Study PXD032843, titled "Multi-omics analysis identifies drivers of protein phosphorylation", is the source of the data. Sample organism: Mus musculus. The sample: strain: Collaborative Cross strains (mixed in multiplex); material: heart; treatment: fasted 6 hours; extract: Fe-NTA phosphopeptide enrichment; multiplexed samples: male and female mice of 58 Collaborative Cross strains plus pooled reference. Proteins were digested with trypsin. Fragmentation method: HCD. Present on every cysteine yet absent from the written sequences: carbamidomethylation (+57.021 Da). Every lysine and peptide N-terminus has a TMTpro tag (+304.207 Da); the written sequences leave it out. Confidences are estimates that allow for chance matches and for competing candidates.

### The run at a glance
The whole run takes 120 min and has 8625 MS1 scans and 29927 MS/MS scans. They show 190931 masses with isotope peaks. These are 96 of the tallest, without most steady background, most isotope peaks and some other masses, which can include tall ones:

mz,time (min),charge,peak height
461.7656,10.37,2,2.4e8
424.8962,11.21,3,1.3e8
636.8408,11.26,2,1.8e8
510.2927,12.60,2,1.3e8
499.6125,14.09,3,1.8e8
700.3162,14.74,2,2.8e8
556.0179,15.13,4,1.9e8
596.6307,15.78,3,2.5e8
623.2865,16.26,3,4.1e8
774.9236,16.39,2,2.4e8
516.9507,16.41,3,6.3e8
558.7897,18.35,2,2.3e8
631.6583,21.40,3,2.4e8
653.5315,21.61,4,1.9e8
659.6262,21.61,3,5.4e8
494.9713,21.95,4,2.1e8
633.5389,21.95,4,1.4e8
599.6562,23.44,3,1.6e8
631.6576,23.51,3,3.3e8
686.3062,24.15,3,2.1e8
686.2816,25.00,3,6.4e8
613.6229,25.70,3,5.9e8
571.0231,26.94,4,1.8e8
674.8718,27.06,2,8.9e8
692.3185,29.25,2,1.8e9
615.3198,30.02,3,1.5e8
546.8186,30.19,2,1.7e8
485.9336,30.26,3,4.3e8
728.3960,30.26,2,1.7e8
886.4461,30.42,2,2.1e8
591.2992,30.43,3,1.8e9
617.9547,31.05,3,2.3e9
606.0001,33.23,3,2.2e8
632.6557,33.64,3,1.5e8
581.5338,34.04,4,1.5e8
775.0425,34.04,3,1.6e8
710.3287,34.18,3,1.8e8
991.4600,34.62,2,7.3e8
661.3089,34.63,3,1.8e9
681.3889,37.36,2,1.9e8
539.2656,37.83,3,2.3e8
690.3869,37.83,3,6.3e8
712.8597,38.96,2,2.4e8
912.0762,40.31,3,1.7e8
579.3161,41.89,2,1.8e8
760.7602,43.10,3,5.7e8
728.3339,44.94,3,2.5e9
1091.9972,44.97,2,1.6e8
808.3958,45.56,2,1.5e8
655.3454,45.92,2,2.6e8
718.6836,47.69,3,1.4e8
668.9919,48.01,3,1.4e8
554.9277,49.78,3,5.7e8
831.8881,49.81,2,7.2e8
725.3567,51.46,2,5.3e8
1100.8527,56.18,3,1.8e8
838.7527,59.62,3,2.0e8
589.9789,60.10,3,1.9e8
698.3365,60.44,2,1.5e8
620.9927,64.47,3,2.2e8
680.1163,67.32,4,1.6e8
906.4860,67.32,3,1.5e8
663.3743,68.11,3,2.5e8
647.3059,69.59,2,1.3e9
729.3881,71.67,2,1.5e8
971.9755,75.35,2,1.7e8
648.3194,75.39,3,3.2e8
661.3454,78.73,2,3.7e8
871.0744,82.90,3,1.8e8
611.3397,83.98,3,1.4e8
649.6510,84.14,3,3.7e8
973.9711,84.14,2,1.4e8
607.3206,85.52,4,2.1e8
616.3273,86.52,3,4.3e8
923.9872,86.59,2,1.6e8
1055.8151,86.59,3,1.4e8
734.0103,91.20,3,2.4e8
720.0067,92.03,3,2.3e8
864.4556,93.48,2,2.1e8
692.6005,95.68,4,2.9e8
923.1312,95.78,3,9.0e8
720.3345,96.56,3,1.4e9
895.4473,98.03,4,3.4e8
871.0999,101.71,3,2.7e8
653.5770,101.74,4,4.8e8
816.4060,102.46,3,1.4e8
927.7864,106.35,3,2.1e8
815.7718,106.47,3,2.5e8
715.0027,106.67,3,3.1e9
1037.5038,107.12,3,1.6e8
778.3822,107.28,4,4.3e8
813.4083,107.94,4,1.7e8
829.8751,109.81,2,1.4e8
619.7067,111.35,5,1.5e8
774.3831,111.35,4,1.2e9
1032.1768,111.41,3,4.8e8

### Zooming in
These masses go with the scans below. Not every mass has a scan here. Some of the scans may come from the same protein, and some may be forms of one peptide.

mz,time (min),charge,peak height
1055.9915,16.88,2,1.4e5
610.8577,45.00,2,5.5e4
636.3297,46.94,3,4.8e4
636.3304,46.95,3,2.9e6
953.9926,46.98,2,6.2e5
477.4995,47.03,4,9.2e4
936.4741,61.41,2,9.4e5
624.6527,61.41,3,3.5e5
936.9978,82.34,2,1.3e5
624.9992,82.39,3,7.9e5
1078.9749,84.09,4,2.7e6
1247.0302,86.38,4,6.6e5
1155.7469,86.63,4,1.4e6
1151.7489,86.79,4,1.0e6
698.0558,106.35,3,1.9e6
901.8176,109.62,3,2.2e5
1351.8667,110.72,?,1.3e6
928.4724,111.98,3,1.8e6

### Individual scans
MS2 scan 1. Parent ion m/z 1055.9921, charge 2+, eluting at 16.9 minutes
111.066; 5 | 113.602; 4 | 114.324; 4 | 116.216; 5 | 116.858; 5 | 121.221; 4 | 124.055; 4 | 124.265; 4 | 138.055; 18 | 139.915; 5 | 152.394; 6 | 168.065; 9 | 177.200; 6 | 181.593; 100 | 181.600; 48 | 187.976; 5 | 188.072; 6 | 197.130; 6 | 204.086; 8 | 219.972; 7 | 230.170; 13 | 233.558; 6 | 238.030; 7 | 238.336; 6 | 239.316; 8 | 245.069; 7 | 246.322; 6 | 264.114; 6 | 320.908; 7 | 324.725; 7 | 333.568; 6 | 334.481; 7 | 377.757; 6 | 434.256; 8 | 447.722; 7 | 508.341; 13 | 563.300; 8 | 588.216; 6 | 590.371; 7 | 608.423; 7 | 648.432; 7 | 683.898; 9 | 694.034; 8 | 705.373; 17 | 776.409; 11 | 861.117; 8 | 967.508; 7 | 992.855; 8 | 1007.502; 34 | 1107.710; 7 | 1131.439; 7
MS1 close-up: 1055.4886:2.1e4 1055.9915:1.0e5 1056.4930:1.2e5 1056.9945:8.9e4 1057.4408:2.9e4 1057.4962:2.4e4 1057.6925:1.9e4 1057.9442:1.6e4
Interpretation: EEAAAGS[Phospho]GSTGEGDGK
Reliability: 0.50
Other contenders: EEAAAGSGS[Phospho]TGEGDGK (confidence 0.35); another sequence or form (confidence 0.15)
Annotated peaks under the best match:
y2 +GK: 508.34
y7: 967.51
b1 +E: 434.26
b2 +E: 563.30
b4 +AA: 705.37
b5 +A: 776.41

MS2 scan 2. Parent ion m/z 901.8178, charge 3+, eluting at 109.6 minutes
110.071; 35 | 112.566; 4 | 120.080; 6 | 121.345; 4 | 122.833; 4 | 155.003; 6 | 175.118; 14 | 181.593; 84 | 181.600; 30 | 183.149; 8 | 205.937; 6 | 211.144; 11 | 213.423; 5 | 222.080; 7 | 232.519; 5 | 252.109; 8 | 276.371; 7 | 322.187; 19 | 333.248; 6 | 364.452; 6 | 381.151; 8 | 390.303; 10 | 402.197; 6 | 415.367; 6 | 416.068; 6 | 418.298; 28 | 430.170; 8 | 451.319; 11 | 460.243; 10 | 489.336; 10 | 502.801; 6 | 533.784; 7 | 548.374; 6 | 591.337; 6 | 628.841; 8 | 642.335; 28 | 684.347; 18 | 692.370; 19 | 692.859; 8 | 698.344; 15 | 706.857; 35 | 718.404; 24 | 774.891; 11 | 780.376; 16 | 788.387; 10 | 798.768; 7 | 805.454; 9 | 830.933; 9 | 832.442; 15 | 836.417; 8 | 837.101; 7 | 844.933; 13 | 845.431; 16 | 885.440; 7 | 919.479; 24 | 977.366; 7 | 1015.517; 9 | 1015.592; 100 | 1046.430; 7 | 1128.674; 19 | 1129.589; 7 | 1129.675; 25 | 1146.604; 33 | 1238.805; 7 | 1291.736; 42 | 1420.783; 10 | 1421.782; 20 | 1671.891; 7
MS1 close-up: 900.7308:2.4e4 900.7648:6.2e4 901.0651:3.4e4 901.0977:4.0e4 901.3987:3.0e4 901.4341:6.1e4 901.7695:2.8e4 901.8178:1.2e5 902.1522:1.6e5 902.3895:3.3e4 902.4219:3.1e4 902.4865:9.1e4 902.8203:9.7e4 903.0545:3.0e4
Interpretation: IANDNSLNHEYLPILGLAEFR
Reliability: 0.99
Other contenders: n/a
Annotated peaks:
y1 +R: 175.12
y2 +F: 322.19
y6: 692.37
y7 +L: 805.45
y9 +PI: 1015.59
y10 +L: 1128.67
y11 +Y: 1291.74
y12 +E: 1420.78
y14 +NH: 1671.89
b1 +I: 418.30
b2 +A: 489.34
b4 +ND: 718.40
b5 +N: 832.44
b6 +S: 919.48
b8 +LN: 1146.60
b9++ +H: 642.34
b10++ +E: 706.86
b11++ +Y: 788.39
b12++ +L: 844.93
b8-NH3: 1129.59
b10-NH3++: 698.34
b12-NH3++: 836.42
a1: 390.30
internal-LP-CO: 183.15
internal-LP: 211.14
internal-NH: 252.11
internal-NHE: 381.15
internal-HEY: 430.17
imm(H): 110.07
imm(F): 120.08
b12++ 13C: 845.43
y10 13C: 1129.68

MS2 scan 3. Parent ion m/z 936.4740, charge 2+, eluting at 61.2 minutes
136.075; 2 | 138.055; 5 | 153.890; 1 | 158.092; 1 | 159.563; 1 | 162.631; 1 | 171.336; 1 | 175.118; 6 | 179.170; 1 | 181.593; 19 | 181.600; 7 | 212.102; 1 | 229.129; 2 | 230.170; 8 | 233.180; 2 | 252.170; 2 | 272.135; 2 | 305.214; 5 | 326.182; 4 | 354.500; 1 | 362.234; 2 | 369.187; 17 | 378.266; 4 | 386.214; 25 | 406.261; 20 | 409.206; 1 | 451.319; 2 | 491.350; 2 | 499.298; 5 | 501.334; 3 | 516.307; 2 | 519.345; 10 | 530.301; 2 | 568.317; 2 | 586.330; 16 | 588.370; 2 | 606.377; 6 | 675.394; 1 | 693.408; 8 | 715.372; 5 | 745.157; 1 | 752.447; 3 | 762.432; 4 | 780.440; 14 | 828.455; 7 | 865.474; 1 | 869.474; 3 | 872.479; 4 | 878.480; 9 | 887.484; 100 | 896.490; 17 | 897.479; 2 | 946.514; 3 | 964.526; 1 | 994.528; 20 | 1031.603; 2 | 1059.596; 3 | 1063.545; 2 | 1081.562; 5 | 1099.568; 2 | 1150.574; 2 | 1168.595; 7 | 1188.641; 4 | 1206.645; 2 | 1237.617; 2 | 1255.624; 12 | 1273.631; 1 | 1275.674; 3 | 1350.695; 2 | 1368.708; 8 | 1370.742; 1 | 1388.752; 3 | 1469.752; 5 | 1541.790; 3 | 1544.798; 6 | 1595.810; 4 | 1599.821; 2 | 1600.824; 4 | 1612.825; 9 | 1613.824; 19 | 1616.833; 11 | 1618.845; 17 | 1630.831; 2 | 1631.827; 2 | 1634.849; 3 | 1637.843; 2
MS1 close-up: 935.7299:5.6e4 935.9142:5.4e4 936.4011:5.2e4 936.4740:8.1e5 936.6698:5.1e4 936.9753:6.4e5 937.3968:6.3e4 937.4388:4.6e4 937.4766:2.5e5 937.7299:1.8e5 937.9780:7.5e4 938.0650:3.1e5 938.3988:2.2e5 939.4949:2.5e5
Interpretation: TISSSPS[Phospho]IESLPGGR
Reliability: 0.99
Other contenders: n/a
Annotated peaks:
y1 +R: 175.12
y4 +PGG: 386.21
y5 +L: 499.30
y6 +S: 586.33
y7 +E: 715.37
y8 +I: 828.46
b1 +T: 406.26
b2 +I: 519.35
b3 +S: 606.38
b4 +S: 693.41
b5 +S: 780.44
y1-NH3: 158.09
y3-NH3: 272.14
y4-NH3: 369.19
y6-H2O: 568.32
y9-H3PO4: 897.48
y10-H3PO4: 994.53
y11-H3PO4: 1081.56
y12-H3PO4: 1168.60
y13-H3PO4: 1255.62
y14-H3PO4: 1368.71
b2-H2O: 501.33
b3-H2O: 588.37
b4-H2O: 675.39
b5-H2O: 762.43
b7-H3PO4: 946.51
b8-H3PO4: 1059.60
b9-H3PO4: 1188.64
b10-H3PO4: 1275.67
b11-H3PO4: 1388.75
a1: 378.27
a2: 491.35
a5: 752.45
precursor-H3PO4++: 887.48
internal-PGG: 212.10
whole tag: 305.21

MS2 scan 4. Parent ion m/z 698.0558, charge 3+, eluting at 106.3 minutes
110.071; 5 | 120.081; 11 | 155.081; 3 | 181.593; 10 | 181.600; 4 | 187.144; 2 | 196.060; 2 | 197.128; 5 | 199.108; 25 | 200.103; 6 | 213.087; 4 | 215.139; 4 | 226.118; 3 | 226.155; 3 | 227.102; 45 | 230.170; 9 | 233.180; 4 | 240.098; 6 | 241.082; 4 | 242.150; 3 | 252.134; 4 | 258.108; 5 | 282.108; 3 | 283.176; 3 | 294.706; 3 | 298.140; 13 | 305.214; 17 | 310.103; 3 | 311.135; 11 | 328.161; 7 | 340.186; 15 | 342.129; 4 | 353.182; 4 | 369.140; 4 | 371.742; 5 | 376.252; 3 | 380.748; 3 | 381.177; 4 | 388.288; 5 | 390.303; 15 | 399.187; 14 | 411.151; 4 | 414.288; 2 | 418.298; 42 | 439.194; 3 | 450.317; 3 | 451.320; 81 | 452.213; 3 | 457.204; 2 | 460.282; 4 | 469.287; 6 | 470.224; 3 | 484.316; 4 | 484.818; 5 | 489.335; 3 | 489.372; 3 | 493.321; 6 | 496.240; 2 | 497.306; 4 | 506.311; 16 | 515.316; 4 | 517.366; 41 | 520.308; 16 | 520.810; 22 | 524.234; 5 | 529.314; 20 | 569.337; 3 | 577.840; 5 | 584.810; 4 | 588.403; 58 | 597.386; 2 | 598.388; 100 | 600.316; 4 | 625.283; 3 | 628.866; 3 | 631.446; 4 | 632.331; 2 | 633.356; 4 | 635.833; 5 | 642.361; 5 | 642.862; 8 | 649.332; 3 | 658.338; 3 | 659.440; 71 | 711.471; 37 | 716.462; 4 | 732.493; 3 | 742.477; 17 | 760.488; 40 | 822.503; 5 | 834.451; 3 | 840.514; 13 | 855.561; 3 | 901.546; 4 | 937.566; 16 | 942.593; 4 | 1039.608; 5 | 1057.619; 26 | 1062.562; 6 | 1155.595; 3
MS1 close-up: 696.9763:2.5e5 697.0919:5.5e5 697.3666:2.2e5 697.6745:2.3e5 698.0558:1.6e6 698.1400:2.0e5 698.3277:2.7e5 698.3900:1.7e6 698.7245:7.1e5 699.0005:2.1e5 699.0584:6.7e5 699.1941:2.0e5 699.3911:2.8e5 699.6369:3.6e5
Interpretation: IVAATLS[Phospho]DPELFK
Reliability: 0.98
Other contenders: n/a
Annotated peaks:
y1 +K: 451.32
y2 +F: 598.39
y3 +L: 711.47
y4 +E: 840.51
y5 +P: 937.57
y5++: 469.29
b1 +I: 418.30
b2 +V: 517.37
b3 +A: 588.40
b4 +A: 659.44
b5 +T: 760.49
b8 +LS[Phospho]D: 1155.60
y4-H2O: 822.50
y5-H2O++: 460.28
b5-H2O: 742.48
b6-H2O: 855.56
b7-H3PO4: 942.59
b8-H3PO4: 1057.62
a1: 390.30
a2: 489.37
a4: 631.45
a5: 732.49
internal-TL-CO: 187.14
internal-TL-H2O: 197.13
internal-PE-CO: 199.11
internal-DP: 213.09
internal-TL: 215.14
internal-PE: 227.10
internal-VAA: 242.15
internal-PEL: 340.19
internal-DPE: 342.13
imm(F): 120.08
whole tag: 305.21

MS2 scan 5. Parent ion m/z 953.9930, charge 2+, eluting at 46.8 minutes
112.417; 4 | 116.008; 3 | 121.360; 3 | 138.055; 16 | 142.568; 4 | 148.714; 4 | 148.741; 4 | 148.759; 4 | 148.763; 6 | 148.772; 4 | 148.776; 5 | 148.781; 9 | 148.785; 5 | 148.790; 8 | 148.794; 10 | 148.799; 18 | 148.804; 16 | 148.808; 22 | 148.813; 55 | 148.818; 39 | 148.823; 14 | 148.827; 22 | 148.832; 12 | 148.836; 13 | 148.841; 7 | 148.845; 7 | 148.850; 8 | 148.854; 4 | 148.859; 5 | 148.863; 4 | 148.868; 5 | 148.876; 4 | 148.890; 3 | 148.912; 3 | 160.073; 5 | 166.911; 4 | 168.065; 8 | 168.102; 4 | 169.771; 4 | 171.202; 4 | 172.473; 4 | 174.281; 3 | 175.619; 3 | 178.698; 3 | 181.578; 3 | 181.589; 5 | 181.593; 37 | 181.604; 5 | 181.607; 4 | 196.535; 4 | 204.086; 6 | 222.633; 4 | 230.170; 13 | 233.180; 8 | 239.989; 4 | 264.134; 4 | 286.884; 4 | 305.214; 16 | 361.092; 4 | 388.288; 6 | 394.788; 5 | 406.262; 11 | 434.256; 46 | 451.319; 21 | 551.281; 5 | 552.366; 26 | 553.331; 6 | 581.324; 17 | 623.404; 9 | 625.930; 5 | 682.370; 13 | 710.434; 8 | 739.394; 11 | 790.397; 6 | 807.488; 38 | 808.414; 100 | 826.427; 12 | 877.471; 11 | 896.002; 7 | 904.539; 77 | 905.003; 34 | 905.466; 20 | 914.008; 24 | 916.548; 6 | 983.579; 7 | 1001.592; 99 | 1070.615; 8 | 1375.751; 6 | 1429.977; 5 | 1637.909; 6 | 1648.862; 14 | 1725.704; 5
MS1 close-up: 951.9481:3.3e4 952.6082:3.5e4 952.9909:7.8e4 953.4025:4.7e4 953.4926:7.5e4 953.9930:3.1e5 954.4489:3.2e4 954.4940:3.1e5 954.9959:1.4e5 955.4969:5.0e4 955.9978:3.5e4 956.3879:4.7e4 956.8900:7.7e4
Interpretation: EFTGS[Phospho]PPPSATK
Reliability: 0.99
Other contenders: n/a
Annotated peaks:
y1 +K: 451.32
y2 +T: 552.37
y3 +A: 623.40
y4 +S: 710.43
y5 +P: 807.49
y6 +P: 904.54
y7 +P: 1001.59
b1 +E: 434.26
b2 +F: 581.32
b3 +T: 682.37
b4 +G: 739.39
y7-H2O: 983.58
y8-H3PO4: 1070.62
y11-H3PO4: 1375.75
b5-H3PO4: 808.41
b6-H3PO4: 905.47
a1: 406.26
a2: 553.33
precursor-H3PO4++: 905.00
internal-PPPSAT: 551.28
whole tag: 305.21

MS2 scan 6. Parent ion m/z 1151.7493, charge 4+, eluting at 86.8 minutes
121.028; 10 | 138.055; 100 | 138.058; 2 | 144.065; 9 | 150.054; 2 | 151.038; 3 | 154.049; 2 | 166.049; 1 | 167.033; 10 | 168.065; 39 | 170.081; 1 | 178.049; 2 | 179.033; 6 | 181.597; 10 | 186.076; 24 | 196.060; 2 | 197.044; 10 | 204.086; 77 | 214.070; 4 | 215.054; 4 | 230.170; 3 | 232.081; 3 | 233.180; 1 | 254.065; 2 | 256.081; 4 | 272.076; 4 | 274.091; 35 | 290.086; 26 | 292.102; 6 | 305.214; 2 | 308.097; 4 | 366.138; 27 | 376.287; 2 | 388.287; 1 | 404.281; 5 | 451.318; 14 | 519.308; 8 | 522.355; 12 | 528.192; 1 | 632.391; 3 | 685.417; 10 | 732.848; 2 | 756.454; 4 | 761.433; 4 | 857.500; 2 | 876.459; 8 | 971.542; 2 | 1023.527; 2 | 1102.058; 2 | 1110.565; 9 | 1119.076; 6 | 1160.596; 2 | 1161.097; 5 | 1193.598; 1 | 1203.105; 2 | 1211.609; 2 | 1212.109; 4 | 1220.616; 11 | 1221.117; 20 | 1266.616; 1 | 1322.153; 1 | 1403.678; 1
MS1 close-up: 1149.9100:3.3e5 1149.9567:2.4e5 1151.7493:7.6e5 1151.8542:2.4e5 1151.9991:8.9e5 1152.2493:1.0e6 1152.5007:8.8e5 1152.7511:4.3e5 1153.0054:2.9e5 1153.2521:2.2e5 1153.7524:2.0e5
Interpretation: VDLEDFENNTAYAK, glycosylated (about 2367 Da of glycan, composition uncertain)
Reliability: 0.90
Other contenders: n/a
Annotated peaks:
y1 +K: 451.32
y2 +A: 522.36
y3 +Y: 685.42
y4 +A: 756.45
y5 +T: 857.50
y6 +N: 971.54
b1 +V: 404.28
b2 +D: 519.31
b3 +L: 632.39
b4 +E: 761.43
b5 +D: 876.46
b6 +F: 1023.53
b8 +EN: 1266.62
a1: 376.29
HexNAc fragment: 138.06
HexNAc fragment: 144.07
HexNAc-2H2O: 168.07
HexNAc-H2O: 186.08
HexNAc: 204.09
NeuAc-H2O: 274.09
NeuAc: 292.10
HexHexNAc: 366.14
Hex2HexNAc: 528.19
Y0++: 1119.08
Y1++: 1220.62
Y2++: 1322.15
whole tag: 305.21
Y1++ 13C: 1221.12

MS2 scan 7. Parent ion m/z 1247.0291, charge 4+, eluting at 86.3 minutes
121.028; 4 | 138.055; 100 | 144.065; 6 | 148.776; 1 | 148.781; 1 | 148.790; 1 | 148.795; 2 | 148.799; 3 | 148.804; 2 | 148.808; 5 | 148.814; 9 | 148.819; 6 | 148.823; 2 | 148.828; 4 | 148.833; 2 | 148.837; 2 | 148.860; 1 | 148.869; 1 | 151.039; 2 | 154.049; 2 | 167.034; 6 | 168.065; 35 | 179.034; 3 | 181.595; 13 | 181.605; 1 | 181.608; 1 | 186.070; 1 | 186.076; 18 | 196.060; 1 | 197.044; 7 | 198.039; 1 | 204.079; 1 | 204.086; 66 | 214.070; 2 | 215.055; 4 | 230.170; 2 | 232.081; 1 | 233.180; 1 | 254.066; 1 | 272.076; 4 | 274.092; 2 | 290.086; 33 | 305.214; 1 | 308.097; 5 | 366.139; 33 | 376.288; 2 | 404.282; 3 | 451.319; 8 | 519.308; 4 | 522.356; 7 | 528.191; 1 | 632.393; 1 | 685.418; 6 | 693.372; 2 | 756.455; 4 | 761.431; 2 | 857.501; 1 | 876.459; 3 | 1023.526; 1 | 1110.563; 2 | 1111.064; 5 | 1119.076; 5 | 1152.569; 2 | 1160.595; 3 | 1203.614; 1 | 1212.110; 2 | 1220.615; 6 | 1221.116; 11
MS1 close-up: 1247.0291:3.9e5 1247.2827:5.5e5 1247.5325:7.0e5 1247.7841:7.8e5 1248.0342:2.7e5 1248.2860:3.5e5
Interpretation: VDLEDFEN[Glycan:HexNAc5Hex5NeuGc3]NTAYAK as its M+1 isotope
Reliability: 0.90
Other contenders: n/a
Annotated peaks:
y1 +K: 451.32
y2 +A: 522.36
y3 +Y: 685.42
y4 +A: 756.46
y5 +T: 857.50
b1 +V: 404.28
b2 +D: 519.31
b3 +L: 632.39
b4 +E: 761.43
b5 +D: 876.46
b6 +F: 1023.53
b7 +E: 1152.57
a1: 376.29
HexNAc fragment: 138.06
HexNAc fragment: 144.07
HexNAc-2H2O: 168.07
HexNAc-H2O: 186.08
HexNAc: 204.09
NeuGc-H2O: 290.09
NeuGc: 308.10
HexHexNAc: 366.14
Hex2HexNAc: 528.19
Y0++: 1119.08
Y1++: 1220.62
whole tag: 305.21
Y1++ 13C: 1221.12

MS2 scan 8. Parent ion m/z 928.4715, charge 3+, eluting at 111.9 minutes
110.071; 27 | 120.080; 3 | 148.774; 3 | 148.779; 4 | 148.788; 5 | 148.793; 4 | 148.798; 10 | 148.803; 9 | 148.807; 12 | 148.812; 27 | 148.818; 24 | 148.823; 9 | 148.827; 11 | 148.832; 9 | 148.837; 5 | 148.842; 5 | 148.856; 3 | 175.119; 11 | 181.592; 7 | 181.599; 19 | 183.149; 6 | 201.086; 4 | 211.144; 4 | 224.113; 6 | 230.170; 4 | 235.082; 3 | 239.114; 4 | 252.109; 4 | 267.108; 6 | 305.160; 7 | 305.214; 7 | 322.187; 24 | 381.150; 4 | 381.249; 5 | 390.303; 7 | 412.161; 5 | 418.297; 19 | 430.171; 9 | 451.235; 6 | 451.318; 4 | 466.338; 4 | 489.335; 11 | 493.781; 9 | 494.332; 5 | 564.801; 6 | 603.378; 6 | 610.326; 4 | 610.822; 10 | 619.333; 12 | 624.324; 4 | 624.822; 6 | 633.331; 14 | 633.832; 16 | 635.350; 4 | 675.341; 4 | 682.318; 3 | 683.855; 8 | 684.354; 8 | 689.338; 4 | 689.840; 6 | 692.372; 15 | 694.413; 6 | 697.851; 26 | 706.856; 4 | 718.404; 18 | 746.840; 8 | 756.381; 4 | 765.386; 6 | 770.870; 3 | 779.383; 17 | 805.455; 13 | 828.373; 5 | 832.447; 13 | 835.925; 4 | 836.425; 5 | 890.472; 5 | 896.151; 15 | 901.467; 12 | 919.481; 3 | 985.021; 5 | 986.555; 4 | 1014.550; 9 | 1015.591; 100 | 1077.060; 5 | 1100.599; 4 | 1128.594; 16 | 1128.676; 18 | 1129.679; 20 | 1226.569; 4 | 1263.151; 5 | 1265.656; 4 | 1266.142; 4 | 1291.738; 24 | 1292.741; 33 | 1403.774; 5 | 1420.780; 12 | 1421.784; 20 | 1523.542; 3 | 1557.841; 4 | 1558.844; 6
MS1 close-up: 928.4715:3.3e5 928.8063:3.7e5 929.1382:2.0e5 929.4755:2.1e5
Compared with scan 2, this peptide measures about 79.96 Da heavier. Recurring here: that scan's y1, y2, y6, y7, y9, y10, y11 and y12. Shifted by that mass, divided by the ion's charge: that scan's b8 to 1226.57, b9++ to 682.32, b10++ to 746.84, b11++ to 828.37.
Interpretation: IANDNS[Phospho]LNHEYLPILGLAEFR
Reliability: 0.99
Other contenders: n/a
Annotated peaks:
y1 +R: 175.12
y2 +F: 322.19
y5 +LAE: 635.35
y6 +G: 692.37
y7 +L: 805.46
y9 +PI: 1015.59
y10 +L: 1128.68
y11 +Y: 1291.74
y12 +E: 1420.78
y13 +H: 1557.84
b1 +I: 418.30
b2 +A: 489.34
b3 +N: 603.38
b4 +D: 718.40
b5 +N: 832.45
b8 +S[Phospho]LN: 1226.57
b9++ +H: 682.32
b10++ +E: 746.84
b11++ +Y: 828.37
y2-NH3: 305.16
y6-NH3: 675.34
b6-H3PO4: 901.47
b7-H3PO4: 1014.55
b8-H3PO4: 1128.59
b9-H3PO4: 1265.66
b9-H3PO4++: 633.33
b10-H3PO4++: 697.85
b11-H3PO4++: 779.38
b12-H3PO4++: 835.93
a1: 390.30
internal-LP-CO: 183.15
internal-AE: 201.09
internal-LP: 211.14
internal-NH-CO: 224.11
internal-HE-CO: 239.11
internal-NH: 252.11
internal-HE: 267.11
internal-NHE: 381.15
internal-PILG: 381.25
internal-HEY-H2O: 412.16
internal-HEY: 430.17
internal-PILGL: 494.33
imm(H): 110.07
imm(F): 120.08
whole tag: 305.21
b9-H3PO4++ 13C: 633.83
b12-H3PO4++ 13C: 836.43
y10 13C: 1129.68
y11 13C: 1292.74
y13 13C: 1558.84

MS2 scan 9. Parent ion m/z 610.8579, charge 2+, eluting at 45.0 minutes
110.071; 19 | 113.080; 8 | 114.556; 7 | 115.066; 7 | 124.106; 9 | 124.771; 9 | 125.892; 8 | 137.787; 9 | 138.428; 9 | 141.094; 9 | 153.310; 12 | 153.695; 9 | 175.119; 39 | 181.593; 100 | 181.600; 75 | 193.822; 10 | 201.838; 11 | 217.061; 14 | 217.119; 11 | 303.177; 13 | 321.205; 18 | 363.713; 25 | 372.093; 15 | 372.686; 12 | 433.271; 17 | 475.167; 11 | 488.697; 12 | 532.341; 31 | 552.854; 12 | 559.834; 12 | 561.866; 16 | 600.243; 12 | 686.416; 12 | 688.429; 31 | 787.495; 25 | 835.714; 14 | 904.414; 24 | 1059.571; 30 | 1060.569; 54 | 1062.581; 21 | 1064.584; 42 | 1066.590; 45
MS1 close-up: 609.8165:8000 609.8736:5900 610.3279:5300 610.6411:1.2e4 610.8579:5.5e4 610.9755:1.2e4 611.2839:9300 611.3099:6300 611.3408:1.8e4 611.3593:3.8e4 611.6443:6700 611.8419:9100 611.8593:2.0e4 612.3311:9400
Interpretation: QIAAVMQR
Reliability: 0.80
Other contenders: another sequence or form (confidence 0.20)
Annotated peaks:
y1 +R: 175.12
y2 +Q: 303.18
b1 +Q: 433.27
b4 +IAA: 688.43
b5 +V: 787.50

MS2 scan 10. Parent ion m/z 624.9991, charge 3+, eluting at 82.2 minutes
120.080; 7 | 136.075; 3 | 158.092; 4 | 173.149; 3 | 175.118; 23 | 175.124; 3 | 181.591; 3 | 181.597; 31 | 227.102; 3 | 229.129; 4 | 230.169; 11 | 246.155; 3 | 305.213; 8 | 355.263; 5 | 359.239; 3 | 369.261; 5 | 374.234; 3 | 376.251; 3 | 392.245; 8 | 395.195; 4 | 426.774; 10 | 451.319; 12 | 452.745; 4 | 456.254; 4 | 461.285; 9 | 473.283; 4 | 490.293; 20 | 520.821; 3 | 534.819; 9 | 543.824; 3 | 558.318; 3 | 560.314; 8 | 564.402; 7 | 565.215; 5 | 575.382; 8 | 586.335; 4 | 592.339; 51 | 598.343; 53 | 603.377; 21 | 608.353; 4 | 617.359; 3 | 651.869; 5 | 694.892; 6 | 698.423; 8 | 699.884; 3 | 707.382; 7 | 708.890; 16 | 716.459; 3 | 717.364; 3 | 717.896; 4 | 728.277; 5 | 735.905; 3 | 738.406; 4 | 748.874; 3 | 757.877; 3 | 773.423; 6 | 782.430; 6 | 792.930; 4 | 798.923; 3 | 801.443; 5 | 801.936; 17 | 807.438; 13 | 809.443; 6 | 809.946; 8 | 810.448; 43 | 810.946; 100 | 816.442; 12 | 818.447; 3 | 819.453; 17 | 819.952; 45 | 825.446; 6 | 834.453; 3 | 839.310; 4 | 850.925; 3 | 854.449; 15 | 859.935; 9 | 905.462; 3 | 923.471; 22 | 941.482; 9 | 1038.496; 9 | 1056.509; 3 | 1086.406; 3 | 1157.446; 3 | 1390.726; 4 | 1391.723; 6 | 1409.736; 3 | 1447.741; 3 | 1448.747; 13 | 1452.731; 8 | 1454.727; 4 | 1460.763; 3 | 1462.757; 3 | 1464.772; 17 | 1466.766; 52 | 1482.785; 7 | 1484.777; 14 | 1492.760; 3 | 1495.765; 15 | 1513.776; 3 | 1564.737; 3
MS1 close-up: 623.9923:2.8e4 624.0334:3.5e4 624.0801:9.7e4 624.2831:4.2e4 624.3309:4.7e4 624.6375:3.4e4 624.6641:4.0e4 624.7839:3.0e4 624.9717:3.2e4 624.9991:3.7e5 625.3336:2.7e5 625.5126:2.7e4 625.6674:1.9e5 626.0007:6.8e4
Interpretation: KDS[Phospho]FFSNIAR
Reliability: 0.99
Other contenders: n/a
Annotated peaks:
y1 +R: 175.12
y2 +A: 246.16
y3 +I: 359.24
y4 +N: 473.28
y5 +S: 560.31
y6 +F: 707.38
y7 +F: 854.45
b1++ +K: 369.26
b2++ +D: 426.77
b7++: 757.88
y1-NH3: 158.09
y2-NH3: 229.13
y4-NH3: 456.25
y8-H3PO4: 923.47
y9-H3PO4: 1038.50
b3-H3PO4++: 461.29
b4-H3PO4++: 534.82
b5-H3PO4++: 608.35
b6-H3PO4++: 651.87
b7-H3PO4++: 708.89
b7-H2O++: 748.87
precursor-H3PO4+++: 592.34
imm(F): 120.08
whole tag: 305.21

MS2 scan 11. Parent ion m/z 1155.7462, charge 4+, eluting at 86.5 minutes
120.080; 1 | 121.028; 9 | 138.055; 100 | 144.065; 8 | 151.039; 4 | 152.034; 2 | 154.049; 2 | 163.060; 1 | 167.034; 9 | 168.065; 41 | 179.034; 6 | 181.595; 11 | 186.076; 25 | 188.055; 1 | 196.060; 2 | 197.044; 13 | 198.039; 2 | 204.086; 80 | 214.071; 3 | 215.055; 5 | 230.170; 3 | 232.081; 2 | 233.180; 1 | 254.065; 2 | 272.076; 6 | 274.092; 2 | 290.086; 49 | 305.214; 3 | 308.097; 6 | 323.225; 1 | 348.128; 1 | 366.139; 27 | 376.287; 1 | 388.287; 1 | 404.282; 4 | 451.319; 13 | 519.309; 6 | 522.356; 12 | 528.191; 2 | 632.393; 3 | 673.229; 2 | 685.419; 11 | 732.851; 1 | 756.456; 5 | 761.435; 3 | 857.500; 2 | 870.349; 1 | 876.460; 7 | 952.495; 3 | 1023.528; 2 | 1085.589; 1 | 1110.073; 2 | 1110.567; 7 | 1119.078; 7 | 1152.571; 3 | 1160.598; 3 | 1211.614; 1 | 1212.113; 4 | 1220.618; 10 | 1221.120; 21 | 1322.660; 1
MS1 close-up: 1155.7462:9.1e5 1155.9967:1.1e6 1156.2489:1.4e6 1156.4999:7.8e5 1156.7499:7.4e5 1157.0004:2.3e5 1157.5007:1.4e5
Interpretation: VDLEDFENNTAYAK plus an N-glycan near 2383 Da; its composition is open
Reliability: 0.90
Other contenders: n/a
Annotated peaks:
y1 +K: 451.32
y2 +A: 522.36
y3 +Y: 685.42
y4 +A: 756.46
y5 +T: 857.50
y7 +NN: 1085.59
b1 +V: 404.28
b2 +D: 519.31
b3 +L: 632.39
b4 +E: 761.44
b5 +D: 876.46
b6 +F: 1023.53
b7 +E: 1152.57
a1: 376.29
HexNAc fragment: 138.06
HexNAc fragment: 144.07
HexNAc-2H2O: 168.07
HexNAc-H2O: 186.08
HexNAc: 204.09
NeuGc-H2O: 290.09
NeuGc: 308.10
HexHexNAc: 366.14
Hex2HexNAc: 528.19
Y0++: 1119.08
Y1++: 1220.62
imm(F): 120.08
whole tag: 305.21
Y1++ 13C: 1221.12

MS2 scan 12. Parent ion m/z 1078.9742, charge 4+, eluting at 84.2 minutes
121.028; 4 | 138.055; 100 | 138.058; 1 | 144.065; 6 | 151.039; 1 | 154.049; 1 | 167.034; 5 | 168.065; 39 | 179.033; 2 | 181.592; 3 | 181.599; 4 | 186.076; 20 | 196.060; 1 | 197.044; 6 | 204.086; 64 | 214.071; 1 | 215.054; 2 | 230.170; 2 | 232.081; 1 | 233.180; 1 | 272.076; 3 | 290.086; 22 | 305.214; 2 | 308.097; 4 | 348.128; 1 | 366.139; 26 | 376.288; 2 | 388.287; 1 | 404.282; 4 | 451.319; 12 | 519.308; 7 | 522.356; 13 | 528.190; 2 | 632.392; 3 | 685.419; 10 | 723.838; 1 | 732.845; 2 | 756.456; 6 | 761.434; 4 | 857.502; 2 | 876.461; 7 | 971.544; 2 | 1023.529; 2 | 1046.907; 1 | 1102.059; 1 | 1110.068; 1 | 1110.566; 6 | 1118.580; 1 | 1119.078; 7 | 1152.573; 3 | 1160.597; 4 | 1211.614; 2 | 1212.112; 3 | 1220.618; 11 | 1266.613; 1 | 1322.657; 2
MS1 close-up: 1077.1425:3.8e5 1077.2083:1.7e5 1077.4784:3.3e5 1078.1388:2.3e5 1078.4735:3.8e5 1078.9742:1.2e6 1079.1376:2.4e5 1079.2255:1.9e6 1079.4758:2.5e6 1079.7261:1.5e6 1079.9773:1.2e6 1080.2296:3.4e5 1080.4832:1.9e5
Interpretation: VDLEDFEN[Glycan:HexNAc4Hex4NeuGc2]NTAYAK as its M+1 isotope
Reliability: 0.90
Other contenders: n/a
Annotated peaks:
y1 +K: 451.32
y2 +A: 522.36
y3 +Y: 685.42
y4 +A: 756.46
y5 +T: 857.50
y6 +N: 971.54
b1 +V: 404.28
b2 +D: 519.31
b3 +L: 632.39
b4 +E: 761.43
b5 +D: 876.46
b6 +F: 1023.53
b7 +E: 1152.57
b8 +N: 1266.61
a1: 376.29
HexNAc fragment: 138.06
HexNAc fragment: 144.07
HexNAc-2H2O: 168.07
HexNAc-H2O: 186.08
HexNAc: 204.09
NeuGc-H2O: 290.09
NeuGc: 308.10
HexHexNAc: 366.14
Hex2HexNAc: 528.19
Y0++: 1119.08
Y1++: 1220.62
whole tag: 305.21

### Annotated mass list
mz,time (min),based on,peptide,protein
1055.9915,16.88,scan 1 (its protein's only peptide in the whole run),EEAAAGS[Phospho]GSTGEGDGK (site uncertain),Psmd3 (rests on one peptide)
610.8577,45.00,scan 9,QIAAVMQR (uncertain),"Got1, if the peptide is right"
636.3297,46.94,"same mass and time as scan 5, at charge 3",EFTGS[Phospho]PPPSATK,Tbc1d5
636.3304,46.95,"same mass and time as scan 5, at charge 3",EFTGS[Phospho]PPPSATK,Tbc1d5
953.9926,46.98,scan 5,EFTGS[Phospho]PPPSATK,Tbc1d5
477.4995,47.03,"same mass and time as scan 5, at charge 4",EFTGS[Phospho]PPPSATK,Tbc1d5
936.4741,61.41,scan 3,TISSSPS[Phospho]IESLPGGR,Tbc1d5
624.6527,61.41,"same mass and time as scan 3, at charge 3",TISSSPS[Phospho]IESLPGGR,Tbc1d5
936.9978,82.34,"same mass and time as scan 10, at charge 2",KDS[Phospho]FFSNIAR,Tbc1d5
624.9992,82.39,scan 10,KDS[Phospho]FFSNIAR,Tbc1d5
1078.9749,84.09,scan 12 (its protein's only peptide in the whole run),VDLEDFEN[Glycan:HexNAc4Hex4NeuGc2]NTAYAK as its M+1 isotope,Mfap4 (rests on one peptide)
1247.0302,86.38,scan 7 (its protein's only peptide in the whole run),VDLEDFEN[Glycan:HexNAc5Hex5NeuGc3]NTAYAK as its M+1 isotope,Mfap4 (rests on one peptide)
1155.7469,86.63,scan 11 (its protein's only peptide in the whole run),"VDLEDFENNTAYAK with an N-glycan of about 2383 Da, composition not settled",Mfap4 (rests on one peptide)
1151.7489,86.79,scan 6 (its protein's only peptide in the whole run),"VDLEDFENNTAYAK, glycosylated (about 2367 Da of glycan, composition uncertain)",Mfap4 (rests on one peptide)
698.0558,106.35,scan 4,IVAATLS[Phospho]DPELFK,Got1
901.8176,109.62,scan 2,IANDNSLNHEYLPILGLAEFR,Got1
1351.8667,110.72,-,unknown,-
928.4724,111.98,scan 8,IANDNS[Phospho]LNHEYLPILGLAEFR,Got1

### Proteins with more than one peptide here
- Scans 2, 4 and 8: 2 peptides of Aspartate aminotransferase, cytoplasmic (Got1, P05201). These scans cover residues 61-81 and 306-318 of its 413 residues. Scan 9 may belong here too.
- Scans 3, 5 and 10: 3 peptides of TBC1 domain family member 5 (Tbc1d5, Q80XQ2). These scans cover residues 559-595 of its 815 residues.